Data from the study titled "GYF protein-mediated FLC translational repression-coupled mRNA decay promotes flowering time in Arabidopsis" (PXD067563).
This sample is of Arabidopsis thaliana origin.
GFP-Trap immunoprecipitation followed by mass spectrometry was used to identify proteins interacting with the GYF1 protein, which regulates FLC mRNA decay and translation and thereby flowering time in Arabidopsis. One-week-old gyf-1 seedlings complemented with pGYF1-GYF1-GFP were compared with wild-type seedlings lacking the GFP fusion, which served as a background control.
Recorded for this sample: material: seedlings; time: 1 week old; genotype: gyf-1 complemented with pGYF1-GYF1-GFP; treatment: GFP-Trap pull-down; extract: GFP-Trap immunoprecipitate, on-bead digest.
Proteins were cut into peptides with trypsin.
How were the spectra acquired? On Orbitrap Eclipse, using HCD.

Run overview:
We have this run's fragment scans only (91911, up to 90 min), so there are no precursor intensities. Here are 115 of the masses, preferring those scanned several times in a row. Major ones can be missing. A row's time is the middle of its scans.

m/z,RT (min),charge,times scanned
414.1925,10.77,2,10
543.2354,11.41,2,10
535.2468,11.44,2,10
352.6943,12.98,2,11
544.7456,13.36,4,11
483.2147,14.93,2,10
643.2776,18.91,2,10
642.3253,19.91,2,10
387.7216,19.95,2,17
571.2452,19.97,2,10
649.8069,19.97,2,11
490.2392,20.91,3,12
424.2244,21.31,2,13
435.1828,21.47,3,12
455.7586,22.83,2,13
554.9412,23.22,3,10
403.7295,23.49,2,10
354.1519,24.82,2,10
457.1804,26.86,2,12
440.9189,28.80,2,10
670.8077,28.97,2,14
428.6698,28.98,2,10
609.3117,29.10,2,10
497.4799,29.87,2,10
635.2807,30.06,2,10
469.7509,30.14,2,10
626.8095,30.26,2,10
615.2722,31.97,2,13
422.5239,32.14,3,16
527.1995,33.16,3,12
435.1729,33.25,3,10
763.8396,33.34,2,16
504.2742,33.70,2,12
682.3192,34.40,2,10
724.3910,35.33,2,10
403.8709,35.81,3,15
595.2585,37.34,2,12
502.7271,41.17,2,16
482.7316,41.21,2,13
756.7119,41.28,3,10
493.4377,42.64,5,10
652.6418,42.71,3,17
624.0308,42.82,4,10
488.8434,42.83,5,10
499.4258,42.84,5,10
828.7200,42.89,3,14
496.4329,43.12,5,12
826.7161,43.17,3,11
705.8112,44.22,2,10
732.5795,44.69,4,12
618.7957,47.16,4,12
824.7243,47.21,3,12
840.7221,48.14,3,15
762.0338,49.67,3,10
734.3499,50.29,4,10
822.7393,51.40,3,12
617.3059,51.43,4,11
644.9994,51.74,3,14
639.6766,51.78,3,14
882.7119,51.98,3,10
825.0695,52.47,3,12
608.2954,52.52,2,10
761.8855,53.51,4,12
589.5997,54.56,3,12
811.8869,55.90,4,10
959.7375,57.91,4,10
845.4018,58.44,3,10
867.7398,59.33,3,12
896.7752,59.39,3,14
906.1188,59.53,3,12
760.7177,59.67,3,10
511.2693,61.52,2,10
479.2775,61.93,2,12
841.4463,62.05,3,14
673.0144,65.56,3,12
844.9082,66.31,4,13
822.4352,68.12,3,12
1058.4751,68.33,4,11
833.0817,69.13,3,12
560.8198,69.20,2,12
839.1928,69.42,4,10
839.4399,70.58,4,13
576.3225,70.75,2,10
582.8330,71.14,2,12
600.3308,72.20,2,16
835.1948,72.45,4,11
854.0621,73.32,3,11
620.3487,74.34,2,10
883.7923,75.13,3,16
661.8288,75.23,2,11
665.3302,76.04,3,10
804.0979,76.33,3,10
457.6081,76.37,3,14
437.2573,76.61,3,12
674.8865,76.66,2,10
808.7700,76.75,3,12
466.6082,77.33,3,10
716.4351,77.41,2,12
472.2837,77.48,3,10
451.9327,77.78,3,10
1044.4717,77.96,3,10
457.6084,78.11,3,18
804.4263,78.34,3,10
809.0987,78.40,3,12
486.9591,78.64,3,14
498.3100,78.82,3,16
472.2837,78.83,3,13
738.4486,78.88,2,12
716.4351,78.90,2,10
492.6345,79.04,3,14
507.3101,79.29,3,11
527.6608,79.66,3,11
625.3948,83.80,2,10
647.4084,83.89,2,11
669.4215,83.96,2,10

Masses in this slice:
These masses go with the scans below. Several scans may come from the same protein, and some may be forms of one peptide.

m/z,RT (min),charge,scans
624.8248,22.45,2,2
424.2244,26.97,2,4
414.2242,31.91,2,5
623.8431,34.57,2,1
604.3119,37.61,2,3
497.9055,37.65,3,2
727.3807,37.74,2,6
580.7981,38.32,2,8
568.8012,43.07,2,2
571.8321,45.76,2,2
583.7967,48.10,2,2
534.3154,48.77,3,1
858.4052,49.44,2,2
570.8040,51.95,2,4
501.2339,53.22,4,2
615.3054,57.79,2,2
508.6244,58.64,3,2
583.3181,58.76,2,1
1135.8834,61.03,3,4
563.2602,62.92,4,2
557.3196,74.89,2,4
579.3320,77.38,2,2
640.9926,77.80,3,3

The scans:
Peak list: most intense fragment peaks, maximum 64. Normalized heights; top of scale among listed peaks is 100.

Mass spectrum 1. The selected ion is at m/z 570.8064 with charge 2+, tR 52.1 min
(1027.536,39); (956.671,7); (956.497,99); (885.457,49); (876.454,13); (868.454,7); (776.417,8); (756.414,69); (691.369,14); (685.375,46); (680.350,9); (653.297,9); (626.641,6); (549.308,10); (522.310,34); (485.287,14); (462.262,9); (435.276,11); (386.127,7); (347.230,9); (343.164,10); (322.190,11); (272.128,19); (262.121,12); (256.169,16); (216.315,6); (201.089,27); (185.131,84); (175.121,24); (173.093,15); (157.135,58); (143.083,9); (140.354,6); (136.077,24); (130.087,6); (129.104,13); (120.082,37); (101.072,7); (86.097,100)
Assignments: Imm-L/I (86.097) | y8 (956.497) | b2 (185.131) | y6 (756.414) | a2 (157.135) | y7 (885.457) | y5 (685.375) | y9 (1027.536) | Imm-F (120.082) | y4 (522.310) | internal AE (201.089) | Imm-Y (136.077) | y1 (175.121) | internal AAE (272.128) | b3 (256.169) | internal AE-28 (173.093) | y3 (435.276) | y2 (322.190) | internal AAEA (343.164) | internal AA (143.083)
First choice: LAAEAYSIFR (99%)
From: Alpha-amylase 3, chloroplastic (AMY3, Q94A41)

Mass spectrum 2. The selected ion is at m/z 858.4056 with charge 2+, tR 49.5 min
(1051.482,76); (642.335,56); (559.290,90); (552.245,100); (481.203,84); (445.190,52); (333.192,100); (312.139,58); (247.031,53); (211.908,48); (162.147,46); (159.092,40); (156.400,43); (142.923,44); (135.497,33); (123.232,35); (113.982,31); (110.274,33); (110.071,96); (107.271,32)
Assignments: y2 (333.192) | b5 (552.245) | Imm-H (110.071) | y4 (559.290) | b4 (481.203) | y9 (1051.482) | Imm-W (159.092)
First choice: DLHDAIASGNYPEWK (90%)
From: Catalase-3 (CAT3, Q42547)

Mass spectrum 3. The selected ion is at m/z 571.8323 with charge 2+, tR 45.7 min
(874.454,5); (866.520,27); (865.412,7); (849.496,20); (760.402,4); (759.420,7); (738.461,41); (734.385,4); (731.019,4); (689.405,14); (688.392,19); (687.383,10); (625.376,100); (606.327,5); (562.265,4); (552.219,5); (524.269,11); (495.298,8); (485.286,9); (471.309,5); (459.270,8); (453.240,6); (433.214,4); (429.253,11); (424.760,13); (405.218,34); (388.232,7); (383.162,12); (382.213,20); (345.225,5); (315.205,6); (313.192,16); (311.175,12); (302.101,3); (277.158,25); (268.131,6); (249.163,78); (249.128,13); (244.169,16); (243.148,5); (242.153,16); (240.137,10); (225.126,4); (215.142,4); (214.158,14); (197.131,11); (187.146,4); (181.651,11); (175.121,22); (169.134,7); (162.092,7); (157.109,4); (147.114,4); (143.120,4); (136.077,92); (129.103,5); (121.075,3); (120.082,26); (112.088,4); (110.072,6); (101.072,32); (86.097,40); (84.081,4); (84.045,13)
Assignments: y6 (625.376) | Imm-Y (136.077) | a2 (249.163) | y7 (738.461) | Imm-L/I (86.097) | b3 (405.218) | Imm-Q (101.072) | y8 (866.520) | b2 (277.158) | y8-17 (849.496) | internal PVNA (382.213) | y6^2 (313.192) | internal LQ (242.153) | y2 (244.169) | internal LQ-28 (214.158) | Imm-Q-17 (84.045) | internal PVN (311.175) | y4 (429.253) | internal PV (197.131) | internal PV-28 (169.134) | y3 (315.205) | y1-18 (129.103) | Imm-K-17 (84.081) | y1 (147.114)
First choice: YLQLPVNAPK (99%)
From: Catalase-3 (CAT3, Q42547) (or a close relative)

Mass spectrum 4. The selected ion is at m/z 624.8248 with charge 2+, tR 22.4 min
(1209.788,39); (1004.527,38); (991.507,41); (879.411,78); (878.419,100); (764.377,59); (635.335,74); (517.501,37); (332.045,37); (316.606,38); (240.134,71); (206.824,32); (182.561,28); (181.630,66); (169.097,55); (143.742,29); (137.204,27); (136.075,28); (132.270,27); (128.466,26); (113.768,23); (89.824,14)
Assignments: y9 (878.419) | y7 (635.335) | b3-18 (240.134) | y8 (764.377) | b2-18 (169.097) | y10 (991.507)
First choice: VSALNESVSGSAK (90%)
From: PITH domain-containing protein (At2g25950, A0A178VUE6)

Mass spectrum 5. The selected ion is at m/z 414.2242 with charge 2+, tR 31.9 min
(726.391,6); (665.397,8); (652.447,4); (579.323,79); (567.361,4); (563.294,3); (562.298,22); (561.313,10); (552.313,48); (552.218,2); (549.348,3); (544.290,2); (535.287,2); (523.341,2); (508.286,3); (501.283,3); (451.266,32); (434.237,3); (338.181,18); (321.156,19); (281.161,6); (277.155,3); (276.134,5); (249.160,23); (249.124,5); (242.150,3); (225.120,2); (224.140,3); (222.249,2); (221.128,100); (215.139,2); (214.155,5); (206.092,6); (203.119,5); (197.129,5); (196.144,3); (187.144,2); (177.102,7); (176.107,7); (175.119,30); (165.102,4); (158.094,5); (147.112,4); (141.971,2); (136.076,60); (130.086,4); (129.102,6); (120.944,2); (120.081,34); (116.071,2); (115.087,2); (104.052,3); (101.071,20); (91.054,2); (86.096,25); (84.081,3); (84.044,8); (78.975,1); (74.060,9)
Assignments: a2 (221.128) | y5 (579.323) | Imm-Y (136.076) | Imm-F (120.081) | y3 (451.266) | y1 (175.119) | Imm-L/I (86.096) | internal LY-28 (249.160) | y5-17 (562.298) | y2-17 (321.156) | y2 (338.181) | a1 (74.060) | y6 (726.391) | y1-17 (158.094) | b2 (249.124) | internal FAG (276.134) | y4 (508.286) | internal LY (277.155) | internal AGL (242.150) | y3-17 (434.237)
First choice: TFAGLYR (99%)
From: Auxin-responsive GH3 family protein (AXX17_At5g12780, A0A178UKT2)

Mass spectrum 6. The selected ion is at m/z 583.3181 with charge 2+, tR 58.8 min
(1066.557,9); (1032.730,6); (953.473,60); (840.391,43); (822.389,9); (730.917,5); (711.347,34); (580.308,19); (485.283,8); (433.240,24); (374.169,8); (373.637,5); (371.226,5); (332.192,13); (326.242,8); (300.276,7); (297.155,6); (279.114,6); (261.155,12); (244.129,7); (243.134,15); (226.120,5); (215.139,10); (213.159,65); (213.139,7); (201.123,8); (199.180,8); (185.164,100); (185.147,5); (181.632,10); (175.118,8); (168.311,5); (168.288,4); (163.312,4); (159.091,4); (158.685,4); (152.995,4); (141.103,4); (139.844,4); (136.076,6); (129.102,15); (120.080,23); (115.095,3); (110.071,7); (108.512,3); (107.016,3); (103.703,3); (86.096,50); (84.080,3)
Assignments: a2 (185.164) | b2 (213.159) | y8 (953.473) | Imm-L/I (86.096) | y7 (840.391) | y6 (711.347) | y4 (433.240) | Imm-F (120.080) | y5 (580.308) | y1-18 (129.102) | internal LE (243.134) | y3 (332.192) | y2 (261.155) | internal LE-28 (215.139) | y9 (1066.557) | b3 (326.242) | y2-17 (244.129) | internal MF (279.114) | Imm-K-17 (84.080)
First choice: VLLEMFTANK (99%)
From: Gamma-aminobutyrate transaminase POP2, mitochondrial (POP2, Q94CE5)

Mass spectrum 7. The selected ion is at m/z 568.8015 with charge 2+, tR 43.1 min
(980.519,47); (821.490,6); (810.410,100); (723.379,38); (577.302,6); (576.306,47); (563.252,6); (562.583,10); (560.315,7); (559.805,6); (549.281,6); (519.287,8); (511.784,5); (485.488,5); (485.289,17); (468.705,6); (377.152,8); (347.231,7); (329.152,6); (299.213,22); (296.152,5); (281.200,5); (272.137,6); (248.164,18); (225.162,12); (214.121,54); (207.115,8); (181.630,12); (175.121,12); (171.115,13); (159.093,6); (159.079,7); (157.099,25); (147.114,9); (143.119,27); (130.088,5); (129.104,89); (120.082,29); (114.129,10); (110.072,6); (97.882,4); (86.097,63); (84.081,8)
Assignments: y8 (810.410) | a2 (129.104) | Imm-L/I (86.097) | b3 (214.121) | y6 (576.306) | y10 (980.519) | y7 (723.379) | Imm-F (120.082) | internal GL-28 (143.119) | b2 (157.099) | y2 (248.164) | internal GL (171.115) | y1 (147.114) | internal FGGD (377.152) | y5 (519.287) | Imm-K-17 (84.081) | y3 (347.231) | p-18^2 (559.805) | internal GGDV (329.152) | y1-17 (130.088)
First choice: GVGLSFGGDVTK (99%)
From: Serine/threonine-protein phosphatase 5 (PAPP5, Q84XU2)

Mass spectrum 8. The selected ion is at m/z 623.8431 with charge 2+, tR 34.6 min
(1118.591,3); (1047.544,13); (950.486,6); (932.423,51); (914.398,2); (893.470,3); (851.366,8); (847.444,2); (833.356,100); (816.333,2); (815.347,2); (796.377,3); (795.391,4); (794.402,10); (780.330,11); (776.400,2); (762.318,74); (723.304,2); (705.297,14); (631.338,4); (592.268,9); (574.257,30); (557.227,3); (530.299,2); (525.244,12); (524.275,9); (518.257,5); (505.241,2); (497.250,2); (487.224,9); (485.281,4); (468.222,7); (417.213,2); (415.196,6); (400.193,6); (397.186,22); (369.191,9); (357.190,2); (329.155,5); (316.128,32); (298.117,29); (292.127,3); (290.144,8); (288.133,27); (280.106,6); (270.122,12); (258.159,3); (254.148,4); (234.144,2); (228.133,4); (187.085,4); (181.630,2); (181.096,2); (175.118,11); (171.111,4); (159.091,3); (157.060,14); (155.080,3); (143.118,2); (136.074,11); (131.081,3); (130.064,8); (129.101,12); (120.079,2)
Assignments: y9 (1047.544) | Imm-Y (136.074) | y1 (175.118) | y6 (794.402) | y9^2 (524.275) | y2 (290.144) | y8 (950.486) | y4 (518.257) | y5 (631.338) | y7 (893.470)
First choice: KAPGVYIIDDR (90%)
From: aspartate-semialdehyde dehydrogenase (AT9943_LOCUS1275, A0A7G2DQT5)

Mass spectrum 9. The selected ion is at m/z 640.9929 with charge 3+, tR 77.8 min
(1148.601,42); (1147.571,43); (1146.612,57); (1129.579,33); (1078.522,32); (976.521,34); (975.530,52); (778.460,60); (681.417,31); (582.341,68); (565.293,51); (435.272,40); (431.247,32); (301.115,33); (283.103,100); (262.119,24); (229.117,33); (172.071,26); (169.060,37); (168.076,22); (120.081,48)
Assignments: b3-18 (283.103) | y4 (582.341) | y6 (778.460) | y10 (1146.612) | y8 (975.530) | y10-17^2 (565.293) | Imm-F (120.081) | y3 (435.272) | b2-18 (169.060) | y10-17 (1129.579) | internal DL (229.117) | b3 (301.115) | y7^2 (431.247) | y5 (681.417) | internal GN (172.071) | internal NF (262.119)
First choice: EGNFDLVGNNT(-18.01)PVFFIR (85%) / something unlisted (15%)
From: Catalase-3 (CAT3, Q42547)

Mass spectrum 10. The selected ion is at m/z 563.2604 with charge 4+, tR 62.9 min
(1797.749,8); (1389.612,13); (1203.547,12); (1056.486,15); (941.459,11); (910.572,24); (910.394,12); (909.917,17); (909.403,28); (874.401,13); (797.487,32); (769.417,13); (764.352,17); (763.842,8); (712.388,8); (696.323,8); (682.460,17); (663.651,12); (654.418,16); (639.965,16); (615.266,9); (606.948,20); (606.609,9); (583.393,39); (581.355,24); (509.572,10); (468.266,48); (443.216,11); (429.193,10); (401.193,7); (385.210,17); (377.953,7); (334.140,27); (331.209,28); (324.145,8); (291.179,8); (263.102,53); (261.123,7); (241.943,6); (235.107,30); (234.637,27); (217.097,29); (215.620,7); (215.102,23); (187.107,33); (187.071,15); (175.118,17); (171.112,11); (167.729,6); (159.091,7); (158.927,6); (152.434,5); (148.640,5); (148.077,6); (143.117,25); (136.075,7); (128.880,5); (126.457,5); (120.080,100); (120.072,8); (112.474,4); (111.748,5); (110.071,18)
Assignments: Imm-F (120.080) | b2 (263.102) | y4 (468.266) | a2 (235.107) | y16^2 (909.403) | y3 (331.209) | b3 (334.140) | y4^2 (234.637) | internal AV-28 (143.117) | y5 (581.355) | Imm-H (110.071) | y7^2 (385.210) | y1 (175.118) | internal DA (187.071) | y10 (1056.486) | y7 (769.417) | y11 (1203.547) | y9 (941.459) | internal AV (171.112) | y13^3 (509.572) | y16^3 (606.609) | y5^2 (291.179) | y6 (712.388) | y13^2 (763.842) | internal HW (324.145) | Imm-Y (136.075) | Imm-W (159.091)
First choice: FDAVAGYHWFDGDGMIHGVR (99%)
From: Carotenoid 9,10(9',10')-cleavage dioxygenase 1 (CCD1, O65572)

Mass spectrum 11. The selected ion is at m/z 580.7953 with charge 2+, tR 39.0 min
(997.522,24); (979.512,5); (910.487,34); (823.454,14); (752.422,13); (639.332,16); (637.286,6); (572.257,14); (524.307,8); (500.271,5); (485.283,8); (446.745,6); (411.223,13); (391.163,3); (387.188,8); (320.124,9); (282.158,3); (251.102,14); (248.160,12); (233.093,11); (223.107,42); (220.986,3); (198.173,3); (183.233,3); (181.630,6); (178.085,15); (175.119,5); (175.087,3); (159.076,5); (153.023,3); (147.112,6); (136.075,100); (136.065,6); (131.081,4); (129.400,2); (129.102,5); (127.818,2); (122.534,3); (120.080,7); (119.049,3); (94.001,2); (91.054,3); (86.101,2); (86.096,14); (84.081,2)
Assignments: Imm-Y (136.075) | a2 (223.107) | y8 (910.487) | y9 (997.522) | y5 (639.332) | Imm-L/I (86.096) | y7 (823.454) | b2 (251.102) | y3 (411.223) | y6 (752.422) | y2 (248.160) | b2-18 (233.093) | b3-18 (320.124) | internal SAID (387.188) | y4 (524.307) | y1 (147.112) | y8-18^2 (446.745) | b6 (637.286) | internal SA (159.076) | y1-18 (129.102) | y9-18 (979.512) | internal SA-28 (131.081) | b4-18 (391.163) | Imm-K-17 (84.081)
First choice: YSSAIDLYTK (99%)
From: Serine/threonine-protein phosphatase 5 (PAPP5, Q84XU2)

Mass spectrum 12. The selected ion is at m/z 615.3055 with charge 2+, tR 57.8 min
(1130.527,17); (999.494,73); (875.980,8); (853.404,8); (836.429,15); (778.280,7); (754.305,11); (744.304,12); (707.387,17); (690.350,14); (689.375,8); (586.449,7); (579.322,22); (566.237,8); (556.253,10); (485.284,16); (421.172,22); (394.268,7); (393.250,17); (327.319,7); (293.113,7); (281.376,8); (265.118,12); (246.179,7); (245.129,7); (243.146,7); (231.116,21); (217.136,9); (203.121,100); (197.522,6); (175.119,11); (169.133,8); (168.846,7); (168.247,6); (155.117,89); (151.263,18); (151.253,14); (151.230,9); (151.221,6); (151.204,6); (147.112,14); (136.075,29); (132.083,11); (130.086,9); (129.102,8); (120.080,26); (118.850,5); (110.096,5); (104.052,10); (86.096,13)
Assignments: a2 (203.121) | y7 (999.494) | Imm-Y (136.075) | Imm-F (120.080) | y4 (579.322) | internal YEQ (421.172) | b2 (231.116) | y8 (1130.527) | y5 (707.387) | y3 (393.250) | y6 (836.429) | y1 (147.112) | y5-17 (690.350) | internal YE-28 (265.118) | Imm-M (104.052) | y1-17 (130.086) | y1-18 (129.102) | internal YE (293.113) | y2 (246.179)
First choice: VMYEQWFVK (99%)
From: Fe(3+)-Zn(2+) purple acid phosphatase 12 (PAP12, Q38924)

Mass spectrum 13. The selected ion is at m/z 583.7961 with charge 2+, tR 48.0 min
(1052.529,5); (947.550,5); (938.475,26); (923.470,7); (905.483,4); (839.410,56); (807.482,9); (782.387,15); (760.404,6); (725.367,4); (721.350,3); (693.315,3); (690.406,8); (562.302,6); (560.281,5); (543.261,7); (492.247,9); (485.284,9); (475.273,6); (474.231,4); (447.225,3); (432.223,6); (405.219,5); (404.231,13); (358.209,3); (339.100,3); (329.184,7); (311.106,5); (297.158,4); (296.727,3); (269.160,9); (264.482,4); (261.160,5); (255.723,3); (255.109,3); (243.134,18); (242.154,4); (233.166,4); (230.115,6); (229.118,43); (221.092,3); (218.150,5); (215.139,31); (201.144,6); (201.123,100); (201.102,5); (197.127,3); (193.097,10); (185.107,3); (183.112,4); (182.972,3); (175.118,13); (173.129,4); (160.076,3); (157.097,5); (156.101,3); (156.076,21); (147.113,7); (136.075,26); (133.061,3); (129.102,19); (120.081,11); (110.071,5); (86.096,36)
Assignments: a2 (201.123) | y8 (839.410) | b2 (229.118) | Imm-L/I (86.096) | y9 (938.475) | Imm-Y (136.075) | y1-18 (129.102) | y7 (782.387) | y3 (404.231) | internal GY-28 (193.097) | y1 (147.113) | y5 (562.302) | y4 (475.273) | internal VG (157.097) | y2 (218.150) | y6 (725.367) | internal GY (221.092)
First choice: DIVGGYSAWAK (99%)
From: Thiosulfate sulfurtransferase 16, chloroplastic (STR16, Q39129)

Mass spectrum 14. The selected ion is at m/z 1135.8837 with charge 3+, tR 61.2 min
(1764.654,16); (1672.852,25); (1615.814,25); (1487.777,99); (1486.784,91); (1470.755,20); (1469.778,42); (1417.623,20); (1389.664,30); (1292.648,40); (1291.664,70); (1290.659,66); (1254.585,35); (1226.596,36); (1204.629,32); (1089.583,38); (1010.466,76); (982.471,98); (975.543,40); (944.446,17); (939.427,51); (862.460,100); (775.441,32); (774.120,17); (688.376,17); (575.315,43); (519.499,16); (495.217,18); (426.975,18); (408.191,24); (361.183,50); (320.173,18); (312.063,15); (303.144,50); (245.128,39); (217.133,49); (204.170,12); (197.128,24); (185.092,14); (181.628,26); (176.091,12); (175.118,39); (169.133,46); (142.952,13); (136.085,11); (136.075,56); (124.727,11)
Assignments: y8 (862.460) | y14 (1487.777) | a9 (982.471) | b9 (1010.466) | y12 (1291.664) | Imm-Y (136.075) | b8 (939.427) | y3 (361.183) | b2-17 (303.144) | internal PF-28 (217.133) | internal PV-28 (169.133) | y5 (575.315) | y14-18 (1469.778) | y9 (975.543) | internal PF (245.128) | y1 (175.118) | y10 (1089.583) | a11 (1226.596) | b11 (1254.585) | y11 (1204.629) | y7 (775.441) | y16 (1615.814) | y17 (1672.852) | internal PV (197.128) | internal PFY (408.191) | y14-17 (1470.755) | b2 (320.173) | internal PS (185.092)
First choice: YRPSSAYNAPFYTTNGGAPVSN(+0.98)NISSLTIGER (55%) / YRPSSAYNAPFYTTN(+0.98)GGAPVSNNISSLTIGER (30%) / YRPSSAYNAPFYTTNGGAPVSNN(+0.98)ISSLTIGER (10%)
From: Catalase-3 (CAT3, Q42547)

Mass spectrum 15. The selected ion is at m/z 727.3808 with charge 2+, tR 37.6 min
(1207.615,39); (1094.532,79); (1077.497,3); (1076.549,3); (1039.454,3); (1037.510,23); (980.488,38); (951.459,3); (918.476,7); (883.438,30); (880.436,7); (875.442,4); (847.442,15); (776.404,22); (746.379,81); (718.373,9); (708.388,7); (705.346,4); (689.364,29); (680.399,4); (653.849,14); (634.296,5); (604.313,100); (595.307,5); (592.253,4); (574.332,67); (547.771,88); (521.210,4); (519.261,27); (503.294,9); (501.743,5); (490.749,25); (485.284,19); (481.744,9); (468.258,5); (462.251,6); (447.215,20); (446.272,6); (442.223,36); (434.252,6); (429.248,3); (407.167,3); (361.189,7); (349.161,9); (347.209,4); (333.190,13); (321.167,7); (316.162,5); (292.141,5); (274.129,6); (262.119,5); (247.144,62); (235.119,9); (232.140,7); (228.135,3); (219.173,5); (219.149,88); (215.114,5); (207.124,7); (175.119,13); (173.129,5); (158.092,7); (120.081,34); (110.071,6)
Assignments: y13^2 (604.313) | y12^2 (547.771) | a2 (219.149) | y8 (746.379) | y12 (1094.532) | y6 (574.332) | b2 (247.144) | y13 (1207.615) | y10 (980.488) | y9^2 (442.223) | Imm-F (120.081) | y9 (883.438) | y7 (689.364) | y11^2 (519.261) | y10^2 (490.749) | y11 (1037.510) | y5-18 (485.284) | y14^2 (653.849) | y1 (175.119) | y3 (333.190) | y10-18^2 (481.744) | p-18^2 (718.373) | internal PH (235.119) | y5 (503.294) | internal GGPH (349.161) | b9 (880.436) | y2 (232.140) | y1-17 (158.092) | b7 (708.388) | internal PH-28 (207.124) | Imm-H (110.071) | y4 (446.272) | internal GPH (292.141) | y2-17 (215.114) | y3-17 (316.162) | y13-18^2 (595.307) | y4-17 (429.248) | internal IGG (228.135) | internal PHGD (407.167)
First choice: FVIGGPHGDAGLTGR (99%)
From: S-adenosylmethionine synthase 3 (METK3, Q9SJL8) (or a close relative)

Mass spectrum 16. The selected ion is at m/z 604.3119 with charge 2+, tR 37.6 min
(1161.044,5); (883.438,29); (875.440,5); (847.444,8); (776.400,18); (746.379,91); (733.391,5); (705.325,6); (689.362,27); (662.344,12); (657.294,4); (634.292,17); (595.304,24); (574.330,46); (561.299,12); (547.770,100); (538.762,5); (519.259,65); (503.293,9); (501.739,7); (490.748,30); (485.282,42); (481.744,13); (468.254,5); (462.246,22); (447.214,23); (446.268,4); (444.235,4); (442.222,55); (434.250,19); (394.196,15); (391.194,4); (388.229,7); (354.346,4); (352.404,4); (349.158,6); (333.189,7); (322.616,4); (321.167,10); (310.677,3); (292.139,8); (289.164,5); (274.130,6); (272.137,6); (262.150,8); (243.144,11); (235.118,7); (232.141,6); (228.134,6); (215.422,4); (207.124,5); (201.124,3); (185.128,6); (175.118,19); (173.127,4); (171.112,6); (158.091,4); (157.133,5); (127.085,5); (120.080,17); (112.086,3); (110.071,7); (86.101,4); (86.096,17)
Relative to scan 15, this peptide measures about 246.14 Da lighter. Shared peaks include scan 15's y5, y6, y7, y8, y9, y9^2, y10^2 and y12^2. Moved by the same mass: scan 15's b7 to 462.246 (b5 here), b9 to 634.292 (b7 here).
Assignments: y12^2 (547.770) | y8 (746.379) | b6 (519.259) | y9^2 (442.222) | y6 (574.330) | y5-18 (485.282) | y10^2 (490.748) | y9 (883.438) | y7 (689.362) | p-18^2 (595.304) | b5 (462.246) | a5 (434.250) | y1 (175.118) | b7 (634.292) | Imm-L/I (86.096) | y10-18^2 (481.744) | y5 (503.293) | a10 (847.444) | internal GPH (292.139) | internal PH (235.118) | Imm-H (110.071) | y3 (333.189) | b2 (171.112) | b3 (228.134) | b8 (705.325) | y2 (232.141) | b10 (875.440) | internal PH-28 (207.124) | y12-18^2 (538.762) | b5-18 (444.235) | y4 (446.268) | y1-17 (158.091) | Imm-R-17 (112.086)
First choice: IGGPHGDAGLTGR (99%)
From: S-adenosylmethionine synthase 3 (METK3, Q9SJL8) (or a close relative)

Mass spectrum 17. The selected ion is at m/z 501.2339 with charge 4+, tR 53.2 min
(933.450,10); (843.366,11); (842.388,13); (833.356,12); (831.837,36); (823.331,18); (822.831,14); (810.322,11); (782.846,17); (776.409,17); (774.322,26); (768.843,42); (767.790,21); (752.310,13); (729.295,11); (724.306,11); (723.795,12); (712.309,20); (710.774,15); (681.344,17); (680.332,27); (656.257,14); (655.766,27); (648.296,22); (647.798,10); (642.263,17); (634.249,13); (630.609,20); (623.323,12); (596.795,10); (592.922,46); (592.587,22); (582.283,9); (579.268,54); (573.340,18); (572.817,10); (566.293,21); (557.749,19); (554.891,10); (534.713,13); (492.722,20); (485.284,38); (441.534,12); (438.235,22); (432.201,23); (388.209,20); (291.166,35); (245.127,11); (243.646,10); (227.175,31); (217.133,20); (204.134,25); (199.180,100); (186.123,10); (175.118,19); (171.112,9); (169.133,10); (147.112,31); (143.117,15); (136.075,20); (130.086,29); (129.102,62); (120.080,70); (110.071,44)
Assignments: none
First choice: not identified

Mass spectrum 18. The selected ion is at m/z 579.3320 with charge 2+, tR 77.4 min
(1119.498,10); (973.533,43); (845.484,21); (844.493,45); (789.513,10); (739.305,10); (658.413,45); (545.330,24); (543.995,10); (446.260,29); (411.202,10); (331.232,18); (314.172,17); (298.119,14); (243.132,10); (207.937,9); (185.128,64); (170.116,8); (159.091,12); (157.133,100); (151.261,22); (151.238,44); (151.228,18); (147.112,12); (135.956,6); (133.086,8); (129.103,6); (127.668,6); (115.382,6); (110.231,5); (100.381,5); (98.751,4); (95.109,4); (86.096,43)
Assignments: a2 (157.133) | b2 (185.128) | y7 (844.493) | y6 (658.413) | Imm-L/I (86.096) | y8 (973.533) | y4 (446.260) | y5 (545.330) | y3 (331.232) | b3 (314.172) | y1 (147.112) | Imm-W (159.091) | internal LE (243.132) | y1-18 (129.103)
First choice: ALEWLVDALK (99%)
From: Septum site-determining protein minD homolog, chloroplastic (MIND1, Q9MBA2)

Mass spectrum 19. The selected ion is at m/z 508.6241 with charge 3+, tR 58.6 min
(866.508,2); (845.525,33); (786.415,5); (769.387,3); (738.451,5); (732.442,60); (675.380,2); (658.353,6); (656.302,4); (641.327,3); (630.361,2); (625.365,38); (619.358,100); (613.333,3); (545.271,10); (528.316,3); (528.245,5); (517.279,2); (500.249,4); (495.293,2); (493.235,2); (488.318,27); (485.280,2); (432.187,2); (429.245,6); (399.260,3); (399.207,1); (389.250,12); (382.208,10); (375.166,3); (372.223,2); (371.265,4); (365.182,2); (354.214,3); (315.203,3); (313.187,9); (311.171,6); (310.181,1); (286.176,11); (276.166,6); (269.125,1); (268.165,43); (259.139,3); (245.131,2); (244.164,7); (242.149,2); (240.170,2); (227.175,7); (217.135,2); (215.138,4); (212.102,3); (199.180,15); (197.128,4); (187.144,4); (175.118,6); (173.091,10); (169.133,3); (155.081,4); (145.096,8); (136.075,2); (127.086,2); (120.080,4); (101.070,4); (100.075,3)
Against scan 3, the neutral mass is about 381.20 Da heavier. Shared peaks include scan 3's y2, y3, y4, y6, y6^2, y7 and y8. Moved by the same mass: scan 3's b2 to 658.353 (b6 here), b3 to 786.415 (b7 here), y1 to 528.316 (y5 here).
Assignments: b3 (268.165) | y6 (625.365) | b4 (382.208) | b5 (545.271) | y6^2 (313.187) | y2 (244.164) | internal PVN (311.171) | b6 (658.353) | y4 (429.245) | b7 (786.415) | y7 (738.451) | b5-17 (528.245) | Imm-Q (101.070) | b7-17 (769.387) | y5 (528.316) | y3 (315.203) | b6-17 (641.327) | internal PNY (375.166) | a4 (354.214) | a5 (517.279) | Imm-Y (136.075) | y8 (866.508) | a3 (240.170) | a6 (630.361) | internal GPNY (432.187) | b4-17 (365.182) | internal GPN (269.125)
First choice: LGPNYLQLPVNAPK (99%)
From: Catalase-3 (CAT3, Q42547) (or a close relative)
Probable co-eluting peptide: ATLIMVLTR, 2+, precursor 509.31. Ions: b2 (173.091) | y1 (175.118) | y2 (276.166) | b3 (286.176) | y3 (389.250) | b4 (399.260) | y4 (488.318) | y5 (619.358) | y6 (732.442) | y7 (845.525)

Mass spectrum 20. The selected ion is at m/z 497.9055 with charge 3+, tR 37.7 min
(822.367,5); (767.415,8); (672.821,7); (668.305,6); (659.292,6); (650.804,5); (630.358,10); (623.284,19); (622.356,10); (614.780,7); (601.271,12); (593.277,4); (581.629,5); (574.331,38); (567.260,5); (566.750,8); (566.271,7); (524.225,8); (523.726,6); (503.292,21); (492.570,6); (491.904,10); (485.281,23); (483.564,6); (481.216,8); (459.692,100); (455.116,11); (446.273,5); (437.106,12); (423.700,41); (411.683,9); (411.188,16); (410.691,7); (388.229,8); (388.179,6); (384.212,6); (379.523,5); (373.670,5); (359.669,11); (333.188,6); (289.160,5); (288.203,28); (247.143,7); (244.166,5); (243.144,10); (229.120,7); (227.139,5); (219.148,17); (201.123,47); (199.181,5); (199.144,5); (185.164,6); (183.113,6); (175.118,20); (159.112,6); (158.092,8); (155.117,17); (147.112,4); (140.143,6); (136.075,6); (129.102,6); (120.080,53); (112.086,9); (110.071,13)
Against scan 15, the neutral mass is about 37.95 Da heavier. Recurring here: that scan's b2, y1, y3, y4, y5 and y6. Moved by the same mass, divided by the ion's charge: that scan's y12^2 to 566.750, y13^2 to 623.284, y14^2 to 672.821.
Assignments: b9^2 (459.692) | Imm-F (120.080) | y6 (574.331) | y5-18 (485.281) | y5 (503.292) | y1 (175.118) | y13^2 (623.284) | a2 (219.148) | Imm-H (110.071) | y5-18^2 (243.144) | p-18^3 (491.904) | Imm-R-17 (112.086) | y12^2 (566.750) | y1-17 (158.092) | y14^2 (672.821) | y13-17^2 (614.780) | b2 (247.143) | b14^2 (659.292) | b11^2 (523.726) | y3 (333.188) | y4 (446.273)
First choice: FVIGGPHGDAGLTGR with a calcium ion in place of two protons (+37.947 Da) (unlocalised) (90%)
From: S-adenosylmethionine synthase 3 (METK3, Q9SJL8) (or a close relative)

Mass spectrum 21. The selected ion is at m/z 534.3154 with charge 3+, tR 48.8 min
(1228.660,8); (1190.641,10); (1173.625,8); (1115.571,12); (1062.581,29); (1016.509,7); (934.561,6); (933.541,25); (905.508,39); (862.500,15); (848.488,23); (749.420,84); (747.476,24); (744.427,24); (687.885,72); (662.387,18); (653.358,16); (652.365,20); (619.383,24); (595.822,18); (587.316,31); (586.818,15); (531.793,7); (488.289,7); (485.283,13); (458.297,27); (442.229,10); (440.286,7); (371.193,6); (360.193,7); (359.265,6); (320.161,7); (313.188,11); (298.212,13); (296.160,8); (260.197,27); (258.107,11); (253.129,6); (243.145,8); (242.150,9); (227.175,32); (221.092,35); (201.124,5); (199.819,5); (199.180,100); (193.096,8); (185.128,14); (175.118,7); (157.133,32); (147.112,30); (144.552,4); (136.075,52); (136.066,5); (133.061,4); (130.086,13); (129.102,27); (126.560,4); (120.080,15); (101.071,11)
Assignments: a2 (199.180) | y12^2 (687.885) | Imm-Y (136.075) | b2 (227.175) | internal LA-28 (157.133) | y10-17^2 (587.316) | y1 (147.112) | y9 (1062.581) | y1-18 (129.102) | y2 (260.197) | y8 (933.541) | y5 (619.383) | y6 (747.476) | y13^2 (744.427) | y11^2 (652.365) | y10^2 (595.822) | y10-18^2 (586.818) | y7 (862.500) | internal LA (185.128) | b3 (298.212) | y1-17 (130.086) | internal ALQ (313.188) | internal QE (258.107) | Imm-Q (101.071) | y10 (1190.641) | internal ALQE (442.229) | internal LQ (242.150) | y10-17 (1173.625) | y9^2 (531.793) | internal PYV (360.193) | internal KPYV (488.289) | y3 (359.265) | internal LQE (371.193)
First choice: LLALQEADKPYVIK (99%)
From: Carotenoid 9,10(9',10')-cleavage dioxygenase 1 (CCD1, O65572)
Probable co-eluting peptide: YGVSGFPTLK, 2+, precursor 534.79. Ions: b2 (221.092) | b3 (320.161) | y4 (458.297) | y6 (662.387) | y7 (749.420) | y8 (848.488) | y9 (905.508)

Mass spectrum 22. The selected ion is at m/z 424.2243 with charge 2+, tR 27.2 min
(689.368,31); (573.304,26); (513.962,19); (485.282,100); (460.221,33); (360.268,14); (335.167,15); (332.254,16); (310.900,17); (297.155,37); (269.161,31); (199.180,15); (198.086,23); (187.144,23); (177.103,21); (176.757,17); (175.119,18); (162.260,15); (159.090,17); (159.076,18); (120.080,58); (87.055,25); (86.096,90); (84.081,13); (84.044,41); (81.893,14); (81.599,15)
Assignments: none
First choice: not identified

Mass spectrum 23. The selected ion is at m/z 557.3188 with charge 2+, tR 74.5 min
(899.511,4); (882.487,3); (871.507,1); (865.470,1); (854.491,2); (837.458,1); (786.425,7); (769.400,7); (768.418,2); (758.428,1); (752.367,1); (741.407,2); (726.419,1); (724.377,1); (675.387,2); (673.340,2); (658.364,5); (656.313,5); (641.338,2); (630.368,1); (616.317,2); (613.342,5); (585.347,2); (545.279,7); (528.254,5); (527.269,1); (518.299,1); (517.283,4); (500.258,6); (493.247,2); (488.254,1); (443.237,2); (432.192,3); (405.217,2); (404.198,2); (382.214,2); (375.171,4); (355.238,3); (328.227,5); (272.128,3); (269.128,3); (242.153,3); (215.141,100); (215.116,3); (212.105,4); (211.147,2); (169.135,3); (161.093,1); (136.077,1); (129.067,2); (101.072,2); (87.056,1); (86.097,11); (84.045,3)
Against scan 19, this peptide measures about 410.23 Da lighter. Shared peaks include scan 19's b4, b5, b6 and b7. Shifted by that mass: that scan's y6 to 215.141 (y2 here), y7 to 328.227 (y3 here).
Assignments: y2 (215.141) | Imm-L/I (86.097) | b5 (545.279) | b7 (786.425) | b7-17 (769.400) | y3 (328.227) | b6 (658.364) | b5-17 (528.254) | internal PNY (375.171) | a5 (517.283) | b8 (899.511) | internal PN (212.105) | internal GPN (269.128) | internal LQ (242.153) | b8-17 (882.487) | internal LQL (355.238) | internal GPNY (432.192) | Imm-Q-17 (84.045) | b6-17 (641.338) | Imm-Q (101.072) | b7-18 (768.418) | internal PNYLQ (616.317) | b4 (382.214) | internal YLQ (405.217) | internal LP (211.147) | a7 (758.428) | internal PNYL (488.254) | a6 (630.368) | Imm-Y (136.077) | Imm-N (87.056) | b5-18 (527.269)
First choice: LGPNYLQLPV (99%)
From: Catalase-3 (CAT3, Q42547) (or a close relative)

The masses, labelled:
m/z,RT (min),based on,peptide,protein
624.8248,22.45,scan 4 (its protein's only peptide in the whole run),VSALNESVSGSAK,PITH domain-containing protein (A0A178VUE6) (rests on one peptide)
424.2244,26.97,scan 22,unknown,-
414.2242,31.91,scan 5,TFAGLYR,Auxin-responsive GH3 family protein (A0A178UKT2)
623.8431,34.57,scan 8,KAPGVYIIDDR,aspartate-semialdehyde dehydrogenase (A0A7G2DQT5)
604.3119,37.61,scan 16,IGGPHGDAGLTGR,METK3 (or a close relative)
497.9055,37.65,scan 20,"FVIGGPHGDAGLTGR plus a calcium ion in place of two protons (+37.947 Da), site not determined",METK3 (or a close relative)
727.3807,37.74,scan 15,FVIGGPHGDAGLTGR,METK3 (or a close relative)
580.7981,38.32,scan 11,YSSAIDLYTK,PAPP5
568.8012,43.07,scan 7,GVGLSFGGDVTK,PAPP5
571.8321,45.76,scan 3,YLQLPVNAPK,CAT3 (or a close relative)
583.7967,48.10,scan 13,DIVGGYSAWAK,STR16
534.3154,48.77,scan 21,LLALQEADKPYVIK,CCD1
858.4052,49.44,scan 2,DLHDAIASGNYPEWK,CAT3
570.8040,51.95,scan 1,LAAEAYSIFR,AMY3
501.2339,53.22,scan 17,unknown,-
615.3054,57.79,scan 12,VMYEQWFVK,PAP12
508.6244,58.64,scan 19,LGPNYLQLPVNAPK,CAT3 (or a close relative)
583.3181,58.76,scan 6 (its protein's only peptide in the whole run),VLLEMFTANK,POP2 (rests on one peptide)
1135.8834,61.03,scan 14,YRPSSAYNAPFYTTNGGAPVSN(+0.98)NISSLTIGER (site uncertain),CAT3
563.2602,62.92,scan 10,FDAVAGYHWFDGDGMIHGVR,CCD1
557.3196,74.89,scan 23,LGPNYLQLPV,CAT3 (or a close relative)
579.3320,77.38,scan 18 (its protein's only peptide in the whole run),ALEWLVDALK,MIND1 (rests on one peptide)
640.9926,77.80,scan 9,EGNFDLVGNNT(-18.01)PVFFIR,CAT3

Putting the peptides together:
- Scans 2, 3, 9, 14, 19 and 23: 6 peptides of Catalase-3 (CAT3, Q42547). These scans cover residues 6-37, 130-146, 254-268 and 356-369 of its 492 residues. 3 of the peptides could also come from a close relative.
- Scans 7 and 11: 2 peptides of Serine/threonine-protein phosphatase 5 (PAPP5, Q84XU2). These scans cover residues 29-38 and 441-452 of its 538 residues.
- Scans 10 and 21: 2 peptides of Carotenoid 9,10(9',10')-cleavage dioxygenase 1 (CCD1, O65572). These scans cover residues 88-107 and 183-196 of its 538 residues.
- Scans 15, 16 and 20: 2 peptides of S-adenosylmethionine synthase 3 (METK3, Q9SJL8). These scans cover residues 238-252 of its 390 residues. Each could also come from a close relative.